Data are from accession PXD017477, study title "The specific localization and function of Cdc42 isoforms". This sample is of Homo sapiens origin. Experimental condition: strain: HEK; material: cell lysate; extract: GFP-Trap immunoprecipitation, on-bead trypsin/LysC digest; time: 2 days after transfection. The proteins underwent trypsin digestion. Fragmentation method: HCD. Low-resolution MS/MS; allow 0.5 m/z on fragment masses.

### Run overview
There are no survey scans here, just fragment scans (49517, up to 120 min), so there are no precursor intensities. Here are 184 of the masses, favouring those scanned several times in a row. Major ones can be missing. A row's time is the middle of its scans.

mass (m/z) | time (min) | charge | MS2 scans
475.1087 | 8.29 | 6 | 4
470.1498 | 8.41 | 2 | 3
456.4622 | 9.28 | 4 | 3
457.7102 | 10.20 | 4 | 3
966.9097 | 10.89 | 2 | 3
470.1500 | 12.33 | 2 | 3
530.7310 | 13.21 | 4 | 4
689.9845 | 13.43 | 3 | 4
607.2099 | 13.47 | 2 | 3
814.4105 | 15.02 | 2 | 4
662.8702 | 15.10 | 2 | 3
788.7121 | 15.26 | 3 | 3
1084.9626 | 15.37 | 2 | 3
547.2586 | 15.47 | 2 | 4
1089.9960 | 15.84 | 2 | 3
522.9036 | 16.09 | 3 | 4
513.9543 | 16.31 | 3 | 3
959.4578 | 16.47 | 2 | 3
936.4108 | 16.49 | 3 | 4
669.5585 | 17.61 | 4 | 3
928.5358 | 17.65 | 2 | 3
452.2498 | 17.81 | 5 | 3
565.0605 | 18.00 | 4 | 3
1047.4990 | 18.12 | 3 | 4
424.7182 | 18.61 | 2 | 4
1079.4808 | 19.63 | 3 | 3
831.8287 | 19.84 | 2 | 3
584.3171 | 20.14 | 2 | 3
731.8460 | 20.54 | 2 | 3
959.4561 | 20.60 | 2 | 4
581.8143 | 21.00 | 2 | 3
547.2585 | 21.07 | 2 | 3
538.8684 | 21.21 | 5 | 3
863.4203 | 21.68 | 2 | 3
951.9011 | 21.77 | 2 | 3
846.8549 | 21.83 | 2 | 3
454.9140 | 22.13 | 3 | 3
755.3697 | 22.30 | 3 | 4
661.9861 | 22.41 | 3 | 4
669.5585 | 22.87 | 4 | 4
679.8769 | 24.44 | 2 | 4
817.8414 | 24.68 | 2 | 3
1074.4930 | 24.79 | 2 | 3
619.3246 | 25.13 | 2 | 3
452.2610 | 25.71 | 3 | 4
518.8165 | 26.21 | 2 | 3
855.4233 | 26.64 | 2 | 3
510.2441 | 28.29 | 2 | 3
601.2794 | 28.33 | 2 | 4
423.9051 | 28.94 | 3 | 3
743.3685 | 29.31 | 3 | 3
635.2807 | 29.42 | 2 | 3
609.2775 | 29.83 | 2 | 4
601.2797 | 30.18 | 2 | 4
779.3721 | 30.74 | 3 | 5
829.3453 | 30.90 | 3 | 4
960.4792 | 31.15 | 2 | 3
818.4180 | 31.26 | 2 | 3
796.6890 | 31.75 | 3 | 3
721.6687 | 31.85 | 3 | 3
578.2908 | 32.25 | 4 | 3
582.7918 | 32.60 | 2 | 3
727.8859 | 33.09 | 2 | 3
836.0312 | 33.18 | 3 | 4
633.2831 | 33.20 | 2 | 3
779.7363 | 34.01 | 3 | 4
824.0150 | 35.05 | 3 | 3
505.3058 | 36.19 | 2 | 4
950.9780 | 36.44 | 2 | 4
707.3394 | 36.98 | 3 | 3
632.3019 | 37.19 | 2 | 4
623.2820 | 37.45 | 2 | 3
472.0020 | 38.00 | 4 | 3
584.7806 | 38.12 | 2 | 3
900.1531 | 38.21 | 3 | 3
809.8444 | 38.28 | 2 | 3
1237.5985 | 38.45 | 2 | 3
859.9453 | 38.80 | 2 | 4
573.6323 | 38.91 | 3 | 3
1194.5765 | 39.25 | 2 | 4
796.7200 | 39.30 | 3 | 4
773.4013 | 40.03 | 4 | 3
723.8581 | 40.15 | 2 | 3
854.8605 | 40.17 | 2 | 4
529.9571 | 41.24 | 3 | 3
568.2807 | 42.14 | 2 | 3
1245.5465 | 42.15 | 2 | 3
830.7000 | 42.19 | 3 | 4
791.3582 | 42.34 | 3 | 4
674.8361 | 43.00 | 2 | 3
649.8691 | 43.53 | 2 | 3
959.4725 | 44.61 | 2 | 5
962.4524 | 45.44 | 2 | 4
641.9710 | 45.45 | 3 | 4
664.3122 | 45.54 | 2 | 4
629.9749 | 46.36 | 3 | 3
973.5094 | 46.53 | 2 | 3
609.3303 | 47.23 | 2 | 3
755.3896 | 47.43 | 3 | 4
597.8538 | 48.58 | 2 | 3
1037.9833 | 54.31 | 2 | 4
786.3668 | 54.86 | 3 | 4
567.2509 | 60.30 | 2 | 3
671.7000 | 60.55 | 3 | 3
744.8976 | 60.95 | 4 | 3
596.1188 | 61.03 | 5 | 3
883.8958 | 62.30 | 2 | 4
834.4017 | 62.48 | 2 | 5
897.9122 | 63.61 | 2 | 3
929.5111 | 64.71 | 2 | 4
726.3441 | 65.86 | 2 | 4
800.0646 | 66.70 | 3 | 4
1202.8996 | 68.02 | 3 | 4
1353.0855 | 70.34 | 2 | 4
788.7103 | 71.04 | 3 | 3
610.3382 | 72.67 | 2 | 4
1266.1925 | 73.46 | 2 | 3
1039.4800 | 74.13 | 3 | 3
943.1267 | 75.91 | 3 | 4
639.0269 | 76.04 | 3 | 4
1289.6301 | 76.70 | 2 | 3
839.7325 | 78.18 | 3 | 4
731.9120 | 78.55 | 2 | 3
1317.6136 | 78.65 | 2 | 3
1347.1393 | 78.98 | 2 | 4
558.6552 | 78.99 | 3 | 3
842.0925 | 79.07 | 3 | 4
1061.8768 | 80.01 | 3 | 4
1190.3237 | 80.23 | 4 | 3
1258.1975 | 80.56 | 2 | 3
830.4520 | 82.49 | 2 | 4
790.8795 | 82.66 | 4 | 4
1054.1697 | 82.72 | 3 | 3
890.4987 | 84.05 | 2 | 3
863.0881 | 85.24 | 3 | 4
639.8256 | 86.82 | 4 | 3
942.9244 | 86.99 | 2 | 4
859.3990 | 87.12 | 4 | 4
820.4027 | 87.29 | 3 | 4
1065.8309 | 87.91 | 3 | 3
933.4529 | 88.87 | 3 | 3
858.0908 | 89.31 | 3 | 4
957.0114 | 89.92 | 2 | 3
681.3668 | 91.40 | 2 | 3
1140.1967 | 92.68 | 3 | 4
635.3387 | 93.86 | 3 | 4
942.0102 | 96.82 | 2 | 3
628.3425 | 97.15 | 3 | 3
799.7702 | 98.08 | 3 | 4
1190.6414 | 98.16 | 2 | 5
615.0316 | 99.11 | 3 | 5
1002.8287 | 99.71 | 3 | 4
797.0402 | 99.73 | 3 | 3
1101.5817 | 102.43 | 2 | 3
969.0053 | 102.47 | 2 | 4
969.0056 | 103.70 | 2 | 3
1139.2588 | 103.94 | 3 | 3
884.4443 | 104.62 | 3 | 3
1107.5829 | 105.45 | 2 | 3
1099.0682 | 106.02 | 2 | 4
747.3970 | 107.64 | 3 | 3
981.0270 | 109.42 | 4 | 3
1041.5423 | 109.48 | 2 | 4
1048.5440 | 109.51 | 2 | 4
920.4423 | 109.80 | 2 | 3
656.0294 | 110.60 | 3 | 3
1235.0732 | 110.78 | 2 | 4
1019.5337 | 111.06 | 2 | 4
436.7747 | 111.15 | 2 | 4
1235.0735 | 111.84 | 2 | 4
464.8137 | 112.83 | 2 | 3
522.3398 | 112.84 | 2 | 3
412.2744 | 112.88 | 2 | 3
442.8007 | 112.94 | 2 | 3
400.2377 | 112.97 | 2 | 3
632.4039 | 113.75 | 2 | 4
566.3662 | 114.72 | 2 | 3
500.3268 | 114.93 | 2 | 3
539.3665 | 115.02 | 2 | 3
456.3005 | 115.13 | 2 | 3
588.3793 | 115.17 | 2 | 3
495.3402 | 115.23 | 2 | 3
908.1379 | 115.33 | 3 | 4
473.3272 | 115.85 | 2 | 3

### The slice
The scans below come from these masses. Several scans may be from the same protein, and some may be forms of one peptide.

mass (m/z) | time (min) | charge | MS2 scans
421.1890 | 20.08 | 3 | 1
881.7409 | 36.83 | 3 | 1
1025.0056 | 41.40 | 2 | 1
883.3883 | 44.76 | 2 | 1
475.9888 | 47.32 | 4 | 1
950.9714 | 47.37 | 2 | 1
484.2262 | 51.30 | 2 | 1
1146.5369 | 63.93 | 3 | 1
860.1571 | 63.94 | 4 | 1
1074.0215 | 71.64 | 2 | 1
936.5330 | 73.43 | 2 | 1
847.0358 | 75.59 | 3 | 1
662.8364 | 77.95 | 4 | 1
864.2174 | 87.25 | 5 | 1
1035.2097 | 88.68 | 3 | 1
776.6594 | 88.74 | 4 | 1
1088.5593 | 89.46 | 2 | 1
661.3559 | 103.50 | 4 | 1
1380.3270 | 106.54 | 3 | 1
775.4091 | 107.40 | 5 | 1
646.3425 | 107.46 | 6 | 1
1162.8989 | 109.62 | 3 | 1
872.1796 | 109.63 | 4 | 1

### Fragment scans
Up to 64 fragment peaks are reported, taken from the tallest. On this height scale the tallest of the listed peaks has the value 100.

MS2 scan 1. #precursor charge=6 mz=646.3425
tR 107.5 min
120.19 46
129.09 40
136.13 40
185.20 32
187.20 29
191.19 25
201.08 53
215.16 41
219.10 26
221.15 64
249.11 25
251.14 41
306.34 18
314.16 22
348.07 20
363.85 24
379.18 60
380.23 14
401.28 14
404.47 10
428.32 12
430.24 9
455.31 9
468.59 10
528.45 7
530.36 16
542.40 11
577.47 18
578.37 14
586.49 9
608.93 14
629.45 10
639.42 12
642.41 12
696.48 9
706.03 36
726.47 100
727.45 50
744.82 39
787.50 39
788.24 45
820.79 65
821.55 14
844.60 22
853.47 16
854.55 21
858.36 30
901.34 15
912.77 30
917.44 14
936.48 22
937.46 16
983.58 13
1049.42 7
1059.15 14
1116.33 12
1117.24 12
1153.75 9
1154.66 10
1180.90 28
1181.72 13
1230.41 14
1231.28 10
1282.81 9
Assignments:
F immonium 120.19
Y immonium 136.13
y3²⁺ 201.08
b2 251.14
y6²⁺ 363.85
b3 379.18
b3+i 380.23
y3 401.28
y4 530.36
y10²⁺ 577.47
y5 629.45
b5 639.42
y12²⁺ or y17³⁺ 706.03
y6 726.47
y6+i 727.45
y18³⁺ 744.82
y19³⁺ 787.50
y20³⁺ 820.79
b7 853.47
y7 854.55
y21³⁺ 858.36
y22³⁺ 901.34
y15²⁺ 912.77
b8-H2O 936.48
b8-H2O+i 937.46
y8 983.58
y17-H2O²⁺ 1049.42
y18²⁺ 1116.33
y10 1153.75
b10-H2O 1154.66
y19²⁺ 1180.90
y20²⁺ 1230.41
y11 1282.81
Match: IHQPYTLTFAELVEDYEHYIKEGLEKPVEIIR
Posterior probability: 0.99

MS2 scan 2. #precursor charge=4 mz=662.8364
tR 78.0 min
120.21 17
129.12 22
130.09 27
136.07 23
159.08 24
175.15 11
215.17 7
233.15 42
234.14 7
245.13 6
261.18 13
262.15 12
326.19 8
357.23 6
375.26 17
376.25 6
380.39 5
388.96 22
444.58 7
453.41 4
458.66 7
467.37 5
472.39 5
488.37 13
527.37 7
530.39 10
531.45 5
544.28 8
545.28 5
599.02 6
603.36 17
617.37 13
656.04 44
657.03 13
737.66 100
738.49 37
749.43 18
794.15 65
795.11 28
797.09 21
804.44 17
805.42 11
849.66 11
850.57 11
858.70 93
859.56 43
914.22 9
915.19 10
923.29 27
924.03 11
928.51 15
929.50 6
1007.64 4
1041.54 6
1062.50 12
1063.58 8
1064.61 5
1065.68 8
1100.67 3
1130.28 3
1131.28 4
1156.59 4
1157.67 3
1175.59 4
Assignments:
Y immonium 136.07
W immonium 159.08
y1 175.15
a2 233.15
y2-NH3 245.13
b2 261.18
y2 262.15
y3-H2O 357.23
y3 375.26
y3+i 376.25
b7²⁺ 467.37
y4 488.37
y10²⁺ 599.02
y5-H2O 617.37
y11²⁺ 656.04
y12²⁺ 737.66
y7 749.43
y13²⁺ 794.15
b6 804.44
y14-H2O²⁺ 849.66
y14²⁺ 858.70
y15-H2O²⁺ 914.22
y15²⁺ 923.29
b8 1062.50
b8+i 1063.58
b9 1175.59
Match: FIKDNWEELYNRYQGGFLISR
Posterior probability: 0.99

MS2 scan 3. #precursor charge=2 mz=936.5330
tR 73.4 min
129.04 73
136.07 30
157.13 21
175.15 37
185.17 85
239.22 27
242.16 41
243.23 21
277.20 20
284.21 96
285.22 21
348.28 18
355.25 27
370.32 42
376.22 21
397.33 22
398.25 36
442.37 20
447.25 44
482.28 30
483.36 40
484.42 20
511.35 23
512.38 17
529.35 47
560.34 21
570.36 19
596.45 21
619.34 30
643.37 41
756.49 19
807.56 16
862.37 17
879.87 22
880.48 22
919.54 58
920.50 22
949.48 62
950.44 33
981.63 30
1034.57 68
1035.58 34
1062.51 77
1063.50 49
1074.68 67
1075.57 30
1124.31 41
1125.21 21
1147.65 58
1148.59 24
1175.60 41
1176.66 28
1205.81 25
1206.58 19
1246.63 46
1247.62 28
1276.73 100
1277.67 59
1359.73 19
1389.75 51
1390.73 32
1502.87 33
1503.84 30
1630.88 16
Assignments:
Y immonium 136.07
y1-H2O 157.13
y1 175.15
b2 242.16
b3 370.32
b4 483.36
y5-H2O 511.35
y5 529.35
b5 596.45
y6 643.37
y7 756.49
y15²⁺ 880.48
y8 919.54
y8+i 920.50
y9 1034.57
y9+i 1035.58
y10 1147.65
y10+i 1148.59
y11 1276.73
y11+i 1277.67
y12 1389.75
y12+i 1390.73
y13 1502.87
y13+i 1503.84
y14 1630.88
Match: IKQLIELDYLNPGSIR
Posterior probability: 0.99

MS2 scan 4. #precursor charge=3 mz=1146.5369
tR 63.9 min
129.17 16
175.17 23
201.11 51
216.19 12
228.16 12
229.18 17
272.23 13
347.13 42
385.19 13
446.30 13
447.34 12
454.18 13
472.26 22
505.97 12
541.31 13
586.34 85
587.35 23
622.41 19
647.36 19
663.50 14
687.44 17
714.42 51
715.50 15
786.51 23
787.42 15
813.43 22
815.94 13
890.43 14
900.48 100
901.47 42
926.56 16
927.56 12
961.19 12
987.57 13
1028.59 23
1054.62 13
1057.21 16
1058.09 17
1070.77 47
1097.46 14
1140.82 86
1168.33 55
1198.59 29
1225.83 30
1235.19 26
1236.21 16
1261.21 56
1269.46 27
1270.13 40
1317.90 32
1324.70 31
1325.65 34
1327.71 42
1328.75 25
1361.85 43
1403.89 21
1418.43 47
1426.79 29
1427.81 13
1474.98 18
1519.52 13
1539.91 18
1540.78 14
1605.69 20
Assignments:
y1 175.17
a2 201.11
y3²⁺ 216.19
b2 229.18
b4-H2O 385.19
b5-H2O 472.26
y11²⁺ 622.41
y5 647.36
y7-NH3 or b8-H2O 786.51
y14²⁺ 815.94
y8 900.48
y8+i 901.47
y9 1028.59
y29³⁺ 1070.77
parent-H2O³⁺ 1140.82
y20²⁺ 1168.33
y21²⁺ 1225.83
y22²⁺ 1261.21
b23²⁺ 1269.46
y23²⁺ 1317.90
y25²⁺ 1418.43
y26²⁺ 1474.98
y29²⁺ 1605.69
Match: DISSSLNSLADSNAREFEEESKQPGVSEQQR
Posterior probability: 0.90

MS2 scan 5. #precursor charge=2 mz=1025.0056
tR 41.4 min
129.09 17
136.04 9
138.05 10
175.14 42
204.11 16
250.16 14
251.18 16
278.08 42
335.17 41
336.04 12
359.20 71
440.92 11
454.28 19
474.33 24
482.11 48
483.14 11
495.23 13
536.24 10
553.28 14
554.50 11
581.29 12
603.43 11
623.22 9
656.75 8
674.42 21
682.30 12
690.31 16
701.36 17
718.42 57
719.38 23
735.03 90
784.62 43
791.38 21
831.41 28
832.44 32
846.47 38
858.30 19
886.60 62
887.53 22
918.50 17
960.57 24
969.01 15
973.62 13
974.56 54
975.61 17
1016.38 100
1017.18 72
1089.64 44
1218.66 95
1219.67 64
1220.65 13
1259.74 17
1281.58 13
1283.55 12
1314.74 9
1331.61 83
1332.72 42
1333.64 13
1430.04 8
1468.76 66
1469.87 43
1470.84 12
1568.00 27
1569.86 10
Assignments:
Y immonium 136.04
y1 175.14
a2 250.16
b2 278.08
b3 335.17
y3 359.20
a4 454.28
y4 474.33
b4 482.11
b4+i 483.14
a5 553.28
b5 581.29
y5 603.43
y6 674.42
a6 690.31
b6-NH3 701.36
b6 718.42
b6+i 719.38
y13²⁺ 735.03
y14²⁺ 784.62
b7 831.41
y8 846.47
y15²⁺ 858.30
y16²⁺ 886.60
b8 960.57
y9 974.56
y9+i 975.61
parent-H2O²⁺ 1016.38
y10 1089.64
y11 1218.66
y11+i 1219.67
y12-NH3 1314.74
y12 1331.61
y12+i 1332.72
y13 1468.76
y13+i 1469.87
Match: NYGFVHIEDKTAAEDAIR
Posterior probability: 0.99

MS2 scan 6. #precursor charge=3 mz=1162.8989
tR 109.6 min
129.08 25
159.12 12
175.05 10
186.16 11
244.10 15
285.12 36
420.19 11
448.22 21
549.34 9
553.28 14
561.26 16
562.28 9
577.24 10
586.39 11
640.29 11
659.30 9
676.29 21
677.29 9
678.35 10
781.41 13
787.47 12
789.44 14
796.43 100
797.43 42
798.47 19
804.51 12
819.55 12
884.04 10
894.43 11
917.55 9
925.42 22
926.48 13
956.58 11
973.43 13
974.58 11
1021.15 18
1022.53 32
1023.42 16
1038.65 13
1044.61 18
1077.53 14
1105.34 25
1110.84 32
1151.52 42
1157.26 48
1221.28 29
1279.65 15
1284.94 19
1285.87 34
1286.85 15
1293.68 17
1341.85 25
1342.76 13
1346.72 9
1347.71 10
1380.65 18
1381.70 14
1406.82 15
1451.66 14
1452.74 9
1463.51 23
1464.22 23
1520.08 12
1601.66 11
Assignments:
a2 129.08
W immonium 159.12
y1 175.05
b3 285.12
y3 420.19
b4 448.22
y4 549.34
b5 561.26
y11²⁺ 640.29
y5 678.35
y6 781.41
b15²⁺ or b7-NH3 787.47
b7 804.51
y14²⁺ 819.55
y7 894.43
b8 917.55
b17²⁺ 925.42
y18²⁺ 1021.15
y9 1022.53
y9+i 1023.42
b19-H2O²⁺ 1044.61
y29³⁺ 1110.84
y10 1151.52
y22²⁺ 1221.28
y11 1279.65
y24²⁺ 1341.85
b12 1346.72
y12 1380.65
y12+i 1381.70
y13 1451.66
y13+i 1452.74
y26²⁺ 1463.51
y27²⁺ 1520.08
y28²⁺ 1601.66
Match: GVQYLNEIKDSVVAGFQWATKEGALCEENMR as its M+1 isotope
Posterior probability: 0.70
Could also be: GVQYLNEIKDSVVAGFQ[+0.9840]WATKEGALCEENMR (prob. 0.15); something else (prob. 0.15)

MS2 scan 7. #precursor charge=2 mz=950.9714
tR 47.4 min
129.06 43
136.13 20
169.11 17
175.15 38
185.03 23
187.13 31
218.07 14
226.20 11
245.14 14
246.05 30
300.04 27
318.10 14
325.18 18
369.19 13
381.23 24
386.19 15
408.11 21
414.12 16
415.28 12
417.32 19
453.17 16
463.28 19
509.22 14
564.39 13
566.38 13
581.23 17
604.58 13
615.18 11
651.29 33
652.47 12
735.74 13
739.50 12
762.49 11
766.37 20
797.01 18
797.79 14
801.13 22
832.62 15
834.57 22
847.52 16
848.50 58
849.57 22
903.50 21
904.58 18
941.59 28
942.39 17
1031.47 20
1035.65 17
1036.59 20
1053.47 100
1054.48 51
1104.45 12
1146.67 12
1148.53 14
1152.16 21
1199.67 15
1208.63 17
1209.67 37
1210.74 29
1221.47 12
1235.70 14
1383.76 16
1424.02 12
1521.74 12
Assignments:
y1-H2O 129.06
Y immonium 136.13
b2 300.04
y3 381.23
y4 509.22
y5 566.38
b14²⁺ 834.57
y8 848.50
y8+i 849.57
b8-NH3 1036.59
b8 1053.47
b8+i 1054.48
b10 1221.47
Match: LWGDRYFDPANGKFSK
Posterior probability: 0.90

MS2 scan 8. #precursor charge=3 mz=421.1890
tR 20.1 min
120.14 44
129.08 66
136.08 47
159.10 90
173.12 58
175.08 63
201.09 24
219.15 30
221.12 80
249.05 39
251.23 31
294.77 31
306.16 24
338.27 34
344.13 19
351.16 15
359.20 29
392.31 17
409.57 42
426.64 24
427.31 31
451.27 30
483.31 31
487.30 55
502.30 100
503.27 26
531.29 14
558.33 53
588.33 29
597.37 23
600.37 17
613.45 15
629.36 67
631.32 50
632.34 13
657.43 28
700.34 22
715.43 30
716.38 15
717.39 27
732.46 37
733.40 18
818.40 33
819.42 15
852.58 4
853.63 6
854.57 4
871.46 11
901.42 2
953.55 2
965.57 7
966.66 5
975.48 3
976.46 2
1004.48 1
Assignments:
y1 175.08
b4 502.30
b4+i 503.27
y7 or b5 631.32
Match: QCNREACGPAGR
Posterior probability: 0.85
Could also be: something else (prob. 0.15)

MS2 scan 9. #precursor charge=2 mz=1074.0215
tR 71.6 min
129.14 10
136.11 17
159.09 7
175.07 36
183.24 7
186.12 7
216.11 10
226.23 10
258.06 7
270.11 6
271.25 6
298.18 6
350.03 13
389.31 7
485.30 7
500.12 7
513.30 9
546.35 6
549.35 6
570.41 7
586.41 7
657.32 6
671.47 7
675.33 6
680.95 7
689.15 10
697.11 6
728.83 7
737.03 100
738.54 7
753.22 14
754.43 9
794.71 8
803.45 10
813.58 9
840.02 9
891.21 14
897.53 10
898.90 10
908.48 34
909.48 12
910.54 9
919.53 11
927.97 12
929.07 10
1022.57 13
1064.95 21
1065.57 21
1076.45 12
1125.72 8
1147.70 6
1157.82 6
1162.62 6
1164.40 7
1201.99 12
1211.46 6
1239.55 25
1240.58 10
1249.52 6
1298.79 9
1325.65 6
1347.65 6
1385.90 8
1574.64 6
Assignments:
Y immonium 136.11
y1 175.07
y2-H2O 270.11
y2-NH3 271.25
b3 350.03
y4 513.30
y5 570.41
y12²⁺ 671.47
b6 675.33
y13²⁺ 737.03
y7 754.43
y14²⁺ 794.71
y9 908.48
y9+i 909.48
y17²⁺ 927.97
y10 1022.57
parent-H2O²⁺ 1064.95
a10 1211.46
b10 1239.55
b10+i 1240.58
Match: [Acetyl]-SYGPLDMYRNPGPSGPQLR
Posterior probability: 0.99

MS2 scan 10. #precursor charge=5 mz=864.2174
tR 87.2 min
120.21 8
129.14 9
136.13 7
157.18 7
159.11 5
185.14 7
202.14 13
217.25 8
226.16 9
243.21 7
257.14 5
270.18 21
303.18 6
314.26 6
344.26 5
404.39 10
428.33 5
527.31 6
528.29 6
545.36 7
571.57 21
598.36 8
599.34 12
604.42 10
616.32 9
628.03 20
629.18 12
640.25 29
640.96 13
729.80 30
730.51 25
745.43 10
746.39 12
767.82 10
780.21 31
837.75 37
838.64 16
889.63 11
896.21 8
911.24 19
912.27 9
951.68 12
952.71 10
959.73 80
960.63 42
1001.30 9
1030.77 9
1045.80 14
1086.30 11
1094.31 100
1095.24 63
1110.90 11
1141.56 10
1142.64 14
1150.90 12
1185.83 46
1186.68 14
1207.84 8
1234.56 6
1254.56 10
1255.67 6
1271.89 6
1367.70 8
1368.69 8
Assignments:
F immonium 120.21
y1-H2O 129.14
W immonium 159.11
b2-NH3 185.14
b2 202.14
y3 404.39
b6-H2O 527.31
b6-NH3 528.29
b6 545.36
b7-H2O 598.36
b7-NH3 599.34
y5 604.42
b7 616.32
y20³⁺ 729.80
b8-H2O 745.43
b8-NH3 746.39
y14²⁺ 780.21
y15²⁺ 837.75
y16²⁺ 911.24
y17²⁺ 959.73
y19²⁺ 1045.80
y20²⁺ 1094.31
y21-H2O²⁺ 1141.56
b21²⁺ 1142.64
y21²⁺ 1150.90
y32³⁺ 1234.56
Match: SNTGGQAFPQCVFDHWQILPGDPFDNSSRPSQVVAETRK as its M+1 isotope
Posterior probability: 0.60
Could also be: SNTGGQAFPQCVFDHWQILPGDPFDNSSRPSQ[+0.9840]VVAETRK (prob. 0.10); SNTGGQAFPQCVFDHWQILPGDPFDN[+0.9840]SSRPSQVVAETRK (prob. 0.10); something else (prob. 0.20)

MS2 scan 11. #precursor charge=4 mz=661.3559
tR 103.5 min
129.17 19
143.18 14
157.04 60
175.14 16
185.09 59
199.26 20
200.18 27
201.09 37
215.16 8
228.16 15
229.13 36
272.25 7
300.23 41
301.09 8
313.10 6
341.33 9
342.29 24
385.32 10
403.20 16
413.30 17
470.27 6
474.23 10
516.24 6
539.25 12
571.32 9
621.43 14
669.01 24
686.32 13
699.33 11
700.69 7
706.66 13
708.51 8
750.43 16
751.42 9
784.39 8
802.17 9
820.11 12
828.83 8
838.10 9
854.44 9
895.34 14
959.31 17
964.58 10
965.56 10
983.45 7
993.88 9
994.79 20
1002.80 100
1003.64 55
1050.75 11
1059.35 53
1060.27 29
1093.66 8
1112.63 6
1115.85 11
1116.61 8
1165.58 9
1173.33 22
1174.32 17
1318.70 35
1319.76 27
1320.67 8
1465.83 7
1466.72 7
Assignments:
y1-H2O or a2 157.04
y1 175.14
b2 185.09
b4 413.30
y3 474.23
y4 or b6-H2O 621.43
y16³⁺ or b18-H2O³⁺ 669.01
y17³⁺ 706.66
b7-H2O 708.51
y5 750.43
y5+i 751.42
y12²⁺ 802.17
y20³⁺ 820.11
y15²⁺ 959.31
y7 964.58
y16²⁺ 1002.80
y17²⁺ 1059.35
y8 1093.66
y18²⁺ 1115.85
y19²⁺ 1173.33
y10 1318.70
y10+i 1319.76
y11 1465.83
y11+i 1466.72
Match: IALDLISEANHFPKETLEFWLR
Posterior probability: 0.99

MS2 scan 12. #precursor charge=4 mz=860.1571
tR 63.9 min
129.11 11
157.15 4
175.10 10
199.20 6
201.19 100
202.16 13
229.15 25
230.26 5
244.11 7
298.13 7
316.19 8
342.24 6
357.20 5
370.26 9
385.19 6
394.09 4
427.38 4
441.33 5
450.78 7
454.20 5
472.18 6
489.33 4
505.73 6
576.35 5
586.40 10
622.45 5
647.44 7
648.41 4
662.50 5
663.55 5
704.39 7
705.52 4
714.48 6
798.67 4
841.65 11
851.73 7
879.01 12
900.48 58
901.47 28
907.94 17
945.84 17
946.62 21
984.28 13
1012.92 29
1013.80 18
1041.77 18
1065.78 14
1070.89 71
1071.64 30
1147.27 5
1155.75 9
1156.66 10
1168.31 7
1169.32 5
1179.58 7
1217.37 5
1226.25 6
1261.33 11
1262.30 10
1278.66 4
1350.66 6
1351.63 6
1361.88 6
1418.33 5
The same neutral mass as scan 4, in a different charge state and at about the same time. The peaks in common include that scan's y1, y5, y8, y11²⁺, y20²⁺, y22²⁺, y25²⁺ and y29³⁺.
Assignments:
y1-H2O 157.15
y1 175.10
a2 201.19
b2 229.15
b3-H2O 298.13
b3 316.19
b4-H2O 385.19
y8²⁺ 450.78
b5-H2O 472.18
y11²⁺ 622.45
y5 647.44
y23³⁺ 879.01
y8 900.48
y8+i 901.47
y24³⁺ 907.94
y25³⁺ or y16-NH3²⁺ 945.84
y27³⁺ 1012.92
y28³⁺ 1041.77
y29³⁺ 1070.89
y10 1156.66
y20²⁺ 1168.31
y22²⁺ 1261.33
y25²⁺ 1418.33
Match: DISSSLNSLADSNAREFEEESKQPGVSEQQR
Posterior probability: 0.90

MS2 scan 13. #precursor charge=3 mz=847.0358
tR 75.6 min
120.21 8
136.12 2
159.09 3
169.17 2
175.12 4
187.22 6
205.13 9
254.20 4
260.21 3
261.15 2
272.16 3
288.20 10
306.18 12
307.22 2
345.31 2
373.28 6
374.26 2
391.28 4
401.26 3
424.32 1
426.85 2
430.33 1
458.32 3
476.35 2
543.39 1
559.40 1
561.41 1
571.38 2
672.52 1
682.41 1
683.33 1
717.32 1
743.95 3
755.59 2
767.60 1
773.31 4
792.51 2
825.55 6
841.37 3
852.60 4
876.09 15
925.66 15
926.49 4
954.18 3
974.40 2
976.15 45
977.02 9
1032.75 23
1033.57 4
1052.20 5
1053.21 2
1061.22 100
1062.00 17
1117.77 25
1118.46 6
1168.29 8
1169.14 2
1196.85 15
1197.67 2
Assignments:
Y immonium 136.12
y1 175.12
b2-H2O 187.22
b2 205.13
b3-H2O 288.20
b3 306.18
a4 391.28
b4-H2O 401.26
b5-H2O 458.32
b6-H2O 571.38
y12²⁺ 743.95
y13²⁺ 825.55
parent-H2O³⁺ 841.37
y14²⁺ 876.09
y15²⁺ 925.66
y16²⁺ 976.15
y17²⁺ 1032.75
y18²⁺ 1061.22
y19²⁺ 1117.77
y20²⁺ 1168.29
y21²⁺ 1196.85
Match: FGTLGLTVTYCCRGE[-18.0106]EENMMM[+15.9949]R
Posterior probability: 0.35
Could also be: something else (prob. 0.65)

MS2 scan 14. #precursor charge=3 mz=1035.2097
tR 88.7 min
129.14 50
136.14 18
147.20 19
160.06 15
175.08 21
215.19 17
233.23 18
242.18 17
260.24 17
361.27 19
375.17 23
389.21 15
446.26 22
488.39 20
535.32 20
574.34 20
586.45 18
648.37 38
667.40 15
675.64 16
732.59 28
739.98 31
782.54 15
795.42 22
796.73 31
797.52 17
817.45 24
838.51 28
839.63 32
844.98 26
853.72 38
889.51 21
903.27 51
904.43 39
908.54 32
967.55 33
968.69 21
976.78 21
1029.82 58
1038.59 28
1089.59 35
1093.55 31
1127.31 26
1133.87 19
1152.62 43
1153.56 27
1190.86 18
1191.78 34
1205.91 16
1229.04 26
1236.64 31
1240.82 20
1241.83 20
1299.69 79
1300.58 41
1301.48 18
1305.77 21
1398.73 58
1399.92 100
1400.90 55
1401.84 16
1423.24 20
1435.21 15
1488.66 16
Assignments:
y1-H2O or b3²⁺ 129.14
Y immonium 136.14
y1 147.20
y2-H2O 242.18
y2 260.24
b5 535.32
y5 574.34
b6 648.37
b13²⁺ 739.98
b7 795.42
b14²⁺ 796.73
y7 838.51
b15²⁺ 853.72
b16²⁺ 903.27
b8 908.54
y8 967.55
y8+i 968.69
b17²⁺ 976.78
y9 1038.59
b10 1093.55
b20²⁺ 1133.87
y10 1152.62
y10+i 1153.56
y21²⁺ 1229.04
y11 1299.69
y11+i 1300.58
y12 1398.73
y26²⁺ 1488.66
Match: KGAYDIFLNAKEQNIVFNAETYSNLIK
Posterior probability: 0.99

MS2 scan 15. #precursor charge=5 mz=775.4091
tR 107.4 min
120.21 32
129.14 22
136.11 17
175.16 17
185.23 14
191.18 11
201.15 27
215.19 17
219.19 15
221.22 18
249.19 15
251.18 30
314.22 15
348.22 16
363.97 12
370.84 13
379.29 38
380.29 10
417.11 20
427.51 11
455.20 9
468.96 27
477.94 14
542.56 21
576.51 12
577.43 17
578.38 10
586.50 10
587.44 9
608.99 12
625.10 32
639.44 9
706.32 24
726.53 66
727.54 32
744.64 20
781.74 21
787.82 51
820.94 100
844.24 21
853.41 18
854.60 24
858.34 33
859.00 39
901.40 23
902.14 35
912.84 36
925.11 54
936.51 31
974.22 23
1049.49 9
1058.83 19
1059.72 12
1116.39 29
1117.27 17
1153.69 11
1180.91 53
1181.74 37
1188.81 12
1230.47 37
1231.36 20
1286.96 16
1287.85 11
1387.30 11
Same neutral mass as scan 1, in a different charge state and at about the same time. The peaks in common include scan 1's y15²⁺, y18²⁺, y18³⁺, y19²⁺, y19³⁺, y20²⁺, y21³⁺ and y22³⁺.
Assignments:
F immonium 120.21
Y immonium 136.11
y1 175.16
y3²⁺ 201.15
b2 251.18
y6²⁺ 363.97
b6²⁺ 370.84
b3 379.29
b3+i 380.29
b7²⁺ 427.51
b8²⁺ 477.94
y10²⁺ 577.43
b5 639.44
y17³⁺ or y12²⁺ 706.32
y6 726.53
y6+i 727.54
y18³⁺ 744.64
y19³⁺ 787.82
y14²⁺ 844.24
b7 853.41
y7 854.60
y21³⁺ 858.34
y22³⁺ 901.40
y15²⁺ 912.84
y23³⁺ 925.11
b8-H2O 936.51
y24³⁺ 974.22
y17²⁺ 1058.83
y18²⁺ 1116.39
y10 1153.69
y19²⁺ 1180.91
y20²⁺ 1230.47
y21²⁺ 1286.96
Match: IHQPYTLTFAELVEDYEHYIKEGLEKPVEIIR
Posterior probability: 0.99

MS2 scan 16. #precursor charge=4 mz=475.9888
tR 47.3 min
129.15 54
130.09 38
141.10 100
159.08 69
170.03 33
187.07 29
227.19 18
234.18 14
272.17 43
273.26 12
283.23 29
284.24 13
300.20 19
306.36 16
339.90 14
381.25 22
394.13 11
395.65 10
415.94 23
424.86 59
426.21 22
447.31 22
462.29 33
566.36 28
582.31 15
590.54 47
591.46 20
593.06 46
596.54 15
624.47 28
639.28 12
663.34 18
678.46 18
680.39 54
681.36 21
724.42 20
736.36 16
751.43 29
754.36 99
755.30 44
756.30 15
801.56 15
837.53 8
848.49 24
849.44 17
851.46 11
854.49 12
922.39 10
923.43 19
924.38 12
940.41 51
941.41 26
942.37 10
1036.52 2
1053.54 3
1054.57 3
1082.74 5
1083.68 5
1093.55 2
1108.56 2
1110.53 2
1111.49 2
The same neutral mass as scan 7, in a different charge state and at about the same time. Recurring here: scan 7's b2, b8, y3, y5 and y8.
Assignments:
y1-H2O 129.15
W immonium 159.08
y2 234.18
a2 272.17
b2 300.20
y3 381.25
y8-H2O²⁺ 415.94
y8²⁺ 424.86
y5 566.36
y6-NH3 663.34
y6 680.39
y6+i 681.36
y7 751.43
y14²⁺ 801.56
y8 848.49
y8+i 849.44
b8-NH3 1036.52
b8 1053.54
b8+i 1054.57
y10 1110.53
y10+i 1111.49
Match: LWGDRYFDPANGKFSK
Posterior probability: 0.99

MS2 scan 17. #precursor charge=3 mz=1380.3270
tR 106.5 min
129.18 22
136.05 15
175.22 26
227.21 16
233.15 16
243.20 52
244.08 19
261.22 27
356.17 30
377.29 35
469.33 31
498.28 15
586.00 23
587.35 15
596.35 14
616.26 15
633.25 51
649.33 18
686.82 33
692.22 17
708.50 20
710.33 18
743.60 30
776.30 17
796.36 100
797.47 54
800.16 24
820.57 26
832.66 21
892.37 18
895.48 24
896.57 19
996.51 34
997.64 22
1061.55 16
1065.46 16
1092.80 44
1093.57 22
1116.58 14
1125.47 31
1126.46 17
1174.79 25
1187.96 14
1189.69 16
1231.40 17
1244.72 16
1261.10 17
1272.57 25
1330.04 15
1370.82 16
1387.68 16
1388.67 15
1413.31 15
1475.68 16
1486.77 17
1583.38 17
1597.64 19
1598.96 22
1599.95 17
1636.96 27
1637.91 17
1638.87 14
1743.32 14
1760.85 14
Assignments:
Y immonium 136.05
y1 175.22
b2 243.20
b3 356.17
y3 377.29
b4 469.33
y5-NH3 616.26
y5 633.25
b12²⁺ 686.82
b13²⁺ 743.60
b7 776.30
y6 796.36
y6+i 797.47
b14²⁺ 800.16
y7 895.48
y8 996.51
y8+i 997.64
y18²⁺ 1092.80
b10 1116.58
y9 1125.47
y9+i 1126.46
b11 1244.72
y10 1272.57
y11 1387.68
y11+i 1388.67
b14 1598.96
b14+i 1599.95
y15 1760.85
Match: IELLGSYDPQKQLIIEDPYYGNDSDFETVYQQCVR
Posterior probability: 0.90

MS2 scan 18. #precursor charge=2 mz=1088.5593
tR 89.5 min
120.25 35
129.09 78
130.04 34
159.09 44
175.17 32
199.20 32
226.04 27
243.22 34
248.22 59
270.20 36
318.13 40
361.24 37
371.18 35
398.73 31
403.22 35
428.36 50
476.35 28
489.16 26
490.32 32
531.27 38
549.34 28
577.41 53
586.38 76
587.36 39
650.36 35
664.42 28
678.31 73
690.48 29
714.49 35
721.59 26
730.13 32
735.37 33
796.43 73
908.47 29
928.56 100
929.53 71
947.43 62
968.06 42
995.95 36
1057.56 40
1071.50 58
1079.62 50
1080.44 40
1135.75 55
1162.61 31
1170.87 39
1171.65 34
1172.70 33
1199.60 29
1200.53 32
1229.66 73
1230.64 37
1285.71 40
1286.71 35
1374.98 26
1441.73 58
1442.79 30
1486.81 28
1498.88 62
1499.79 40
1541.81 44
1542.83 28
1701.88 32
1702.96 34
Assignments:
F immonium 120.25
y1-H2O 129.09
W immonium 159.09
y2 248.22
y3 361.24
b3 428.36
y4 476.35
b4 531.27
y5 577.41
b5 678.31
y6 690.48
y14²⁺ 721.59
b6 735.37
b17²⁺ 908.47
b8 947.43
y18²⁺ 968.06
y10 1071.50
parent-H2O²⁺ 1079.62
b11 1162.61
y12 1229.66
y12+i 1230.64
y14 1441.73
y14+i 1442.79
b14 1486.81
y15 1498.88
y15+i 1499.79
Match: KIWCFGPDGTGPNILTDITK
Posterior probability: 0.90

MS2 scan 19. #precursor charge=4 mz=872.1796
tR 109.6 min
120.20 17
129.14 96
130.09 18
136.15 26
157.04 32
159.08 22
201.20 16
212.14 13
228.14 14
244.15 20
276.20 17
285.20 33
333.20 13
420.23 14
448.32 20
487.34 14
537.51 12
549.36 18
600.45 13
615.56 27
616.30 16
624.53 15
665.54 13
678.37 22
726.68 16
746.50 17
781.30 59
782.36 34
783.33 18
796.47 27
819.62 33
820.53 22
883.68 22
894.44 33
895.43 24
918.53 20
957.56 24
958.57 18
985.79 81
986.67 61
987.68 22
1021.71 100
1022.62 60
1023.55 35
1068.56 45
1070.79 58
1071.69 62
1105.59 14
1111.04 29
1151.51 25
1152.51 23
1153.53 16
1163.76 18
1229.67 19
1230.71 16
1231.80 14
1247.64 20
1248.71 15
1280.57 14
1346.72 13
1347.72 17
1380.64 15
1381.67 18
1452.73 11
Assignments:
F immonium 120.20
a2 129.14
Y immonium 136.15
b2 157.04
W immonium 159.08
b3 285.20
y3 420.23
b4 448.32
y4 549.36
b11²⁺ 624.53
y5 678.37
y6 781.30
y6+i 782.36
y14²⁺ 819.62
y15²⁺ 883.68
y7 894.44
y7+i 895.43
y17²⁺ 985.79
y19²⁺ 1070.79
y10 1151.51
y10+i 1152.51
y21²⁺ 1163.76
b11-H2O 1229.67
b11-H2O+i 1230.71
b11 1247.64
b11+i 1248.71
b12 1346.72
y12 1380.64
Match: GVQYLNEIKDSVVAGFQWATKEGALCEENMR
Posterior probability: 0.90

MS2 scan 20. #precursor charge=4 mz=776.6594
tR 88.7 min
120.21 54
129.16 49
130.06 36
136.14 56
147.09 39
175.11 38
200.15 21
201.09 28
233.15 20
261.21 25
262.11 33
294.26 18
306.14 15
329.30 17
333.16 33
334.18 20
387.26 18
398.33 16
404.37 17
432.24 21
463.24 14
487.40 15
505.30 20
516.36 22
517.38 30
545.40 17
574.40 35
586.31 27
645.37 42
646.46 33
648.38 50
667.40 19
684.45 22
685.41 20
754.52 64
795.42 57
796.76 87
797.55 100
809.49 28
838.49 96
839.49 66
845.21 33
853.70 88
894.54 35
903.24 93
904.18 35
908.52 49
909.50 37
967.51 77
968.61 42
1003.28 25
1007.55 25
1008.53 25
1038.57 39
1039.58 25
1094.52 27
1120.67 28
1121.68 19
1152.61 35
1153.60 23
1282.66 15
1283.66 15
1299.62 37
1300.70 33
Same neutral mass as scan 14, in a different charge state and at about the same time. Recurring here: scan 14's b16²⁺, y1, y5, y7, y8, y9, y10 and y11.
Assignments:
F immonium 120.21
y1-H2O or b3²⁺ 129.16
Y immonium 136.14
y1 147.09
b7²⁺ 398.33
y4 487.40
y5 574.40
b6 648.38
b7 795.42
b14²⁺ 796.76
y7 838.49
y7+i 839.49
b15²⁺ 853.70
b16²⁺ 903.24
b8 908.52
y8 967.51
y8+i 968.61
y9 1038.57
y9+i 1039.58
y10 1152.61
y10+i 1153.60
y11-NH3 1282.66
y11-NH3+i 1283.66
y11 1299.62
y11+i 1300.70
Match: KGAYDIFLNAKEQNIVFNAETYSNLIK
Posterior probability: 0.99

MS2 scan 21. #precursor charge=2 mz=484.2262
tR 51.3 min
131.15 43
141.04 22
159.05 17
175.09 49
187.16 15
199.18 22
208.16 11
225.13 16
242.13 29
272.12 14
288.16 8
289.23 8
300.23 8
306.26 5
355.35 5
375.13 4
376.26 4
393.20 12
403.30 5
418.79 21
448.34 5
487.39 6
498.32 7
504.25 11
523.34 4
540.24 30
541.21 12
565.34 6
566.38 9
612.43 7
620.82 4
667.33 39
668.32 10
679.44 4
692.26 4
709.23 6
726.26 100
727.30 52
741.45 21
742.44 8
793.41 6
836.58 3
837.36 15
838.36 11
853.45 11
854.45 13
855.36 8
Assignments:
W immonium 159.05
y1 175.09
b2-NH3 225.13
b2 242.13
y2-H2O 272.12
y3-H2O 375.13
y3-NH3 376.26
y3 393.20
y6-H2O²⁺ 418.79
y4-NH3 523.34
y4 540.24
y4+i 541.21
y5-NH3 709.23
y5 726.26
y5+i 727.30
b6 793.41
y6-NH3 837.36
y6 854.45
y6+i 855.36
Match: LQWFCDR
Posterior probability: 0.90

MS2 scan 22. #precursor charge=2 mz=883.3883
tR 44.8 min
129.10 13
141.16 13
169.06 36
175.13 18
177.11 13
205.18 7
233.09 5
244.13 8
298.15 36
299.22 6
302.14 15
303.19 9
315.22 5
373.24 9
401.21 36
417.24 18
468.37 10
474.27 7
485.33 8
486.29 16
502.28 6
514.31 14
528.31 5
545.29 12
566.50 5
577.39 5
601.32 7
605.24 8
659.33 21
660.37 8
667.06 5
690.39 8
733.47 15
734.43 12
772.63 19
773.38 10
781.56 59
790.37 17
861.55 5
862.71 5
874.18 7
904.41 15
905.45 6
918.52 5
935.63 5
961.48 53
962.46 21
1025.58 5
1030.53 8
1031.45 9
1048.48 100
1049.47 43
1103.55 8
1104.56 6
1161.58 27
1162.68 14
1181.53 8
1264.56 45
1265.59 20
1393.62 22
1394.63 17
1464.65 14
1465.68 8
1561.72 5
Assignments:
y1 175.13
a2 177.11
b2 205.18
b3 302.14
y2 303.19
b4 373.24
y3 417.24
a5 474.27
b5 502.28
y4-NH3 528.31
y4 545.29
a6 577.39
b6 605.24
y5 659.33
y5+i 660.37
a7 690.39
y6-NH3 773.38
y14²⁺ 781.56
y6 790.37
y7 904.41
y7+i 905.45
y8 961.48
y8+i 962.46
y9-H2O 1030.53
y9-NH3 1031.45
y9 1048.48
y9+i 1049.47
y10 1161.58
y10+i 1162.68
y11 1264.56
y11+i 1265.59
y12 1393.62
y12+i 1394.63
y13 1464.65
y13+i 1465.68
y14 1561.72
Match: GFPAECISGNMNQNQR
Posterior probability: 0.90

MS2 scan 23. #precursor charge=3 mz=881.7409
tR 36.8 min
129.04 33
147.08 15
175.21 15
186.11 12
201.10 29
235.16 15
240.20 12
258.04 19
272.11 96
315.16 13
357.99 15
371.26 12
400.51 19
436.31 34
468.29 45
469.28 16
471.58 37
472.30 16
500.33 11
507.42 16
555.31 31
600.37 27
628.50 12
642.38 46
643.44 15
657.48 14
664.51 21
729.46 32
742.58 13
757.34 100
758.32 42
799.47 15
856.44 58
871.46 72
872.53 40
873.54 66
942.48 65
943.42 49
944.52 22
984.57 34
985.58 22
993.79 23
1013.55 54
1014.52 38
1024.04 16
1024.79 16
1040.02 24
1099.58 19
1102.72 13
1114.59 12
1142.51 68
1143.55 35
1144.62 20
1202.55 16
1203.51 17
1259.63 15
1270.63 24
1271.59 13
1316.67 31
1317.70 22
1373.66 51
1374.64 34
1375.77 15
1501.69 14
Assignments:
y1 175.21
y3²⁺ 186.11
y2 272.11
y3 371.26
b8²⁺ 436.31
y4 468.29
y4+i 469.28
b10²⁺ 507.42
y5 555.31
b5 600.37
y6 642.38
y6+i 643.44
b13²⁺ 664.51
b6 729.46
y15-H2O²⁺ 742.58
y7 757.34
y7+i 758.32
y8 856.44
b8 871.46
b8+i 872.53
b9 942.48
b9+i 943.42
y9 984.57
y9+i 985.58
b10 1013.55
b10+i 1014.52
y10 1099.58
a11 1114.59
b11 1142.51
y11 1202.55
y12 1259.63
b12 1270.63
b12+i 1271.59
y13 1316.67
y13+i 1317.70
y14 1373.66
y14+i 1374.64
y15 1501.69
Match: SRNLEEAAAAEQGGGCDQVDSSPVPR
Posterior probability: 0.90

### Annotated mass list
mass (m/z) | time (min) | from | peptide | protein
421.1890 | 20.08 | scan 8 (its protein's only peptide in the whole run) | QCNREACGPAGR | ADGRB1 (rests on one peptide)
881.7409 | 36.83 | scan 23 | SRNLEEAAAAEQGGGCDQVDSSPVPR | LEMD3
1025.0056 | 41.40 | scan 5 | NYGFVHIEDKTAAEDAIR | RBM4 (or a close relative)
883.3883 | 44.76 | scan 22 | GFPAECISGNMNQNQR | DDX20
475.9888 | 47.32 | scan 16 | LWGDRYFDPANGKFSK | EEF2
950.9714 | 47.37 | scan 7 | LWGDRYFDPANGKFSK | EEF2
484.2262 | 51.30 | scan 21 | LQWFCDR | LRPPRC
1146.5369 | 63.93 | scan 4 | DISSSLNSLADSNAREFEEESKQPGVSEQQR | MTA2
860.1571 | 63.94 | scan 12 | DISSSLNSLADSNAREFEEESKQPGVSEQQR | MTA2
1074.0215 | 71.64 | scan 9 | [Acetyl]-SYGPLDMYRNPGPSGPQLR | STX12
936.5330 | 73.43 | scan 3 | IKQLIELDYLNPGSIR | DDX20
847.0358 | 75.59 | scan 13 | FGTLGLTVTYCCRGE[-18.0106]EENMMM[+15.9949]R (only a guess) | DDX20, if the peptide is right
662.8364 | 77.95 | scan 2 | FIKDNWEELYNRYQGGFLISR | NPEPPS
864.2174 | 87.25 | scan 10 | SNTGGQAFPQCVFDHWQILPGDPFDNSSRPSQVVAETRK as its M+1 isotope (modification uncertain) | EEF2
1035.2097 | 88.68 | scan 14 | KGAYDIFLNAKEQNIVFNAETYSNLIK | LRPPRC
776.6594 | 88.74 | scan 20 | KGAYDIFLNAKEQNIVFNAETYSNLIK | LRPPRC
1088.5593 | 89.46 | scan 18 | KIWCFGPDGTGPNILTDITK | EEF2
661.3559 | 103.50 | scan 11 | IALDLISEANHFPKETLEFWLR | PRMT9
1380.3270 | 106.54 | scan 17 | IELLGSYDPQKQLIIEDPYYGNDSDFETVYQQCVR | ACP1
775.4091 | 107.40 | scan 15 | IHQPYTLTFAELVEDYEHYIKEGLEKPVEIIR | DDX20
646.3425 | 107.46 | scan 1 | IHQPYTLTFAELVEDYEHYIKEGLEKPVEIIR | DDX20
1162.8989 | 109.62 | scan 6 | GVQYLNEIKDSVVAGFQWATKEGALCEENMR as its M+1 isotope (uncertain) | EEF2
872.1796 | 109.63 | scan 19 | GVQYLNEIKDSVVAGFQWATKEGALCEENMR | EEF2

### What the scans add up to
- Scans 1, 3, 15 and 22: 3 peptides of Probable ATP-dependent RNA helicase DDX20 (DDX20, Q9UHI6). These scans cover residues 191-206, 333-348 and 583-614 of its 824 residues. Scan 13 may belong here too.
- Scans 6, 7, 10, 16, 18 and 19: 4 peptides of Elongation factor 2 (EEF2, P13639). These scans cover residues 260-275, 648-698 and 802-840 of its 858 residues.
- Scans 14, 20 and 21: 2 peptides of Leucine-rich PPR motif-containing protein, mitochondrial (LRPPRC, P42704). These scans cover residues 923-929 and 1049-1075 of its 1394 residues.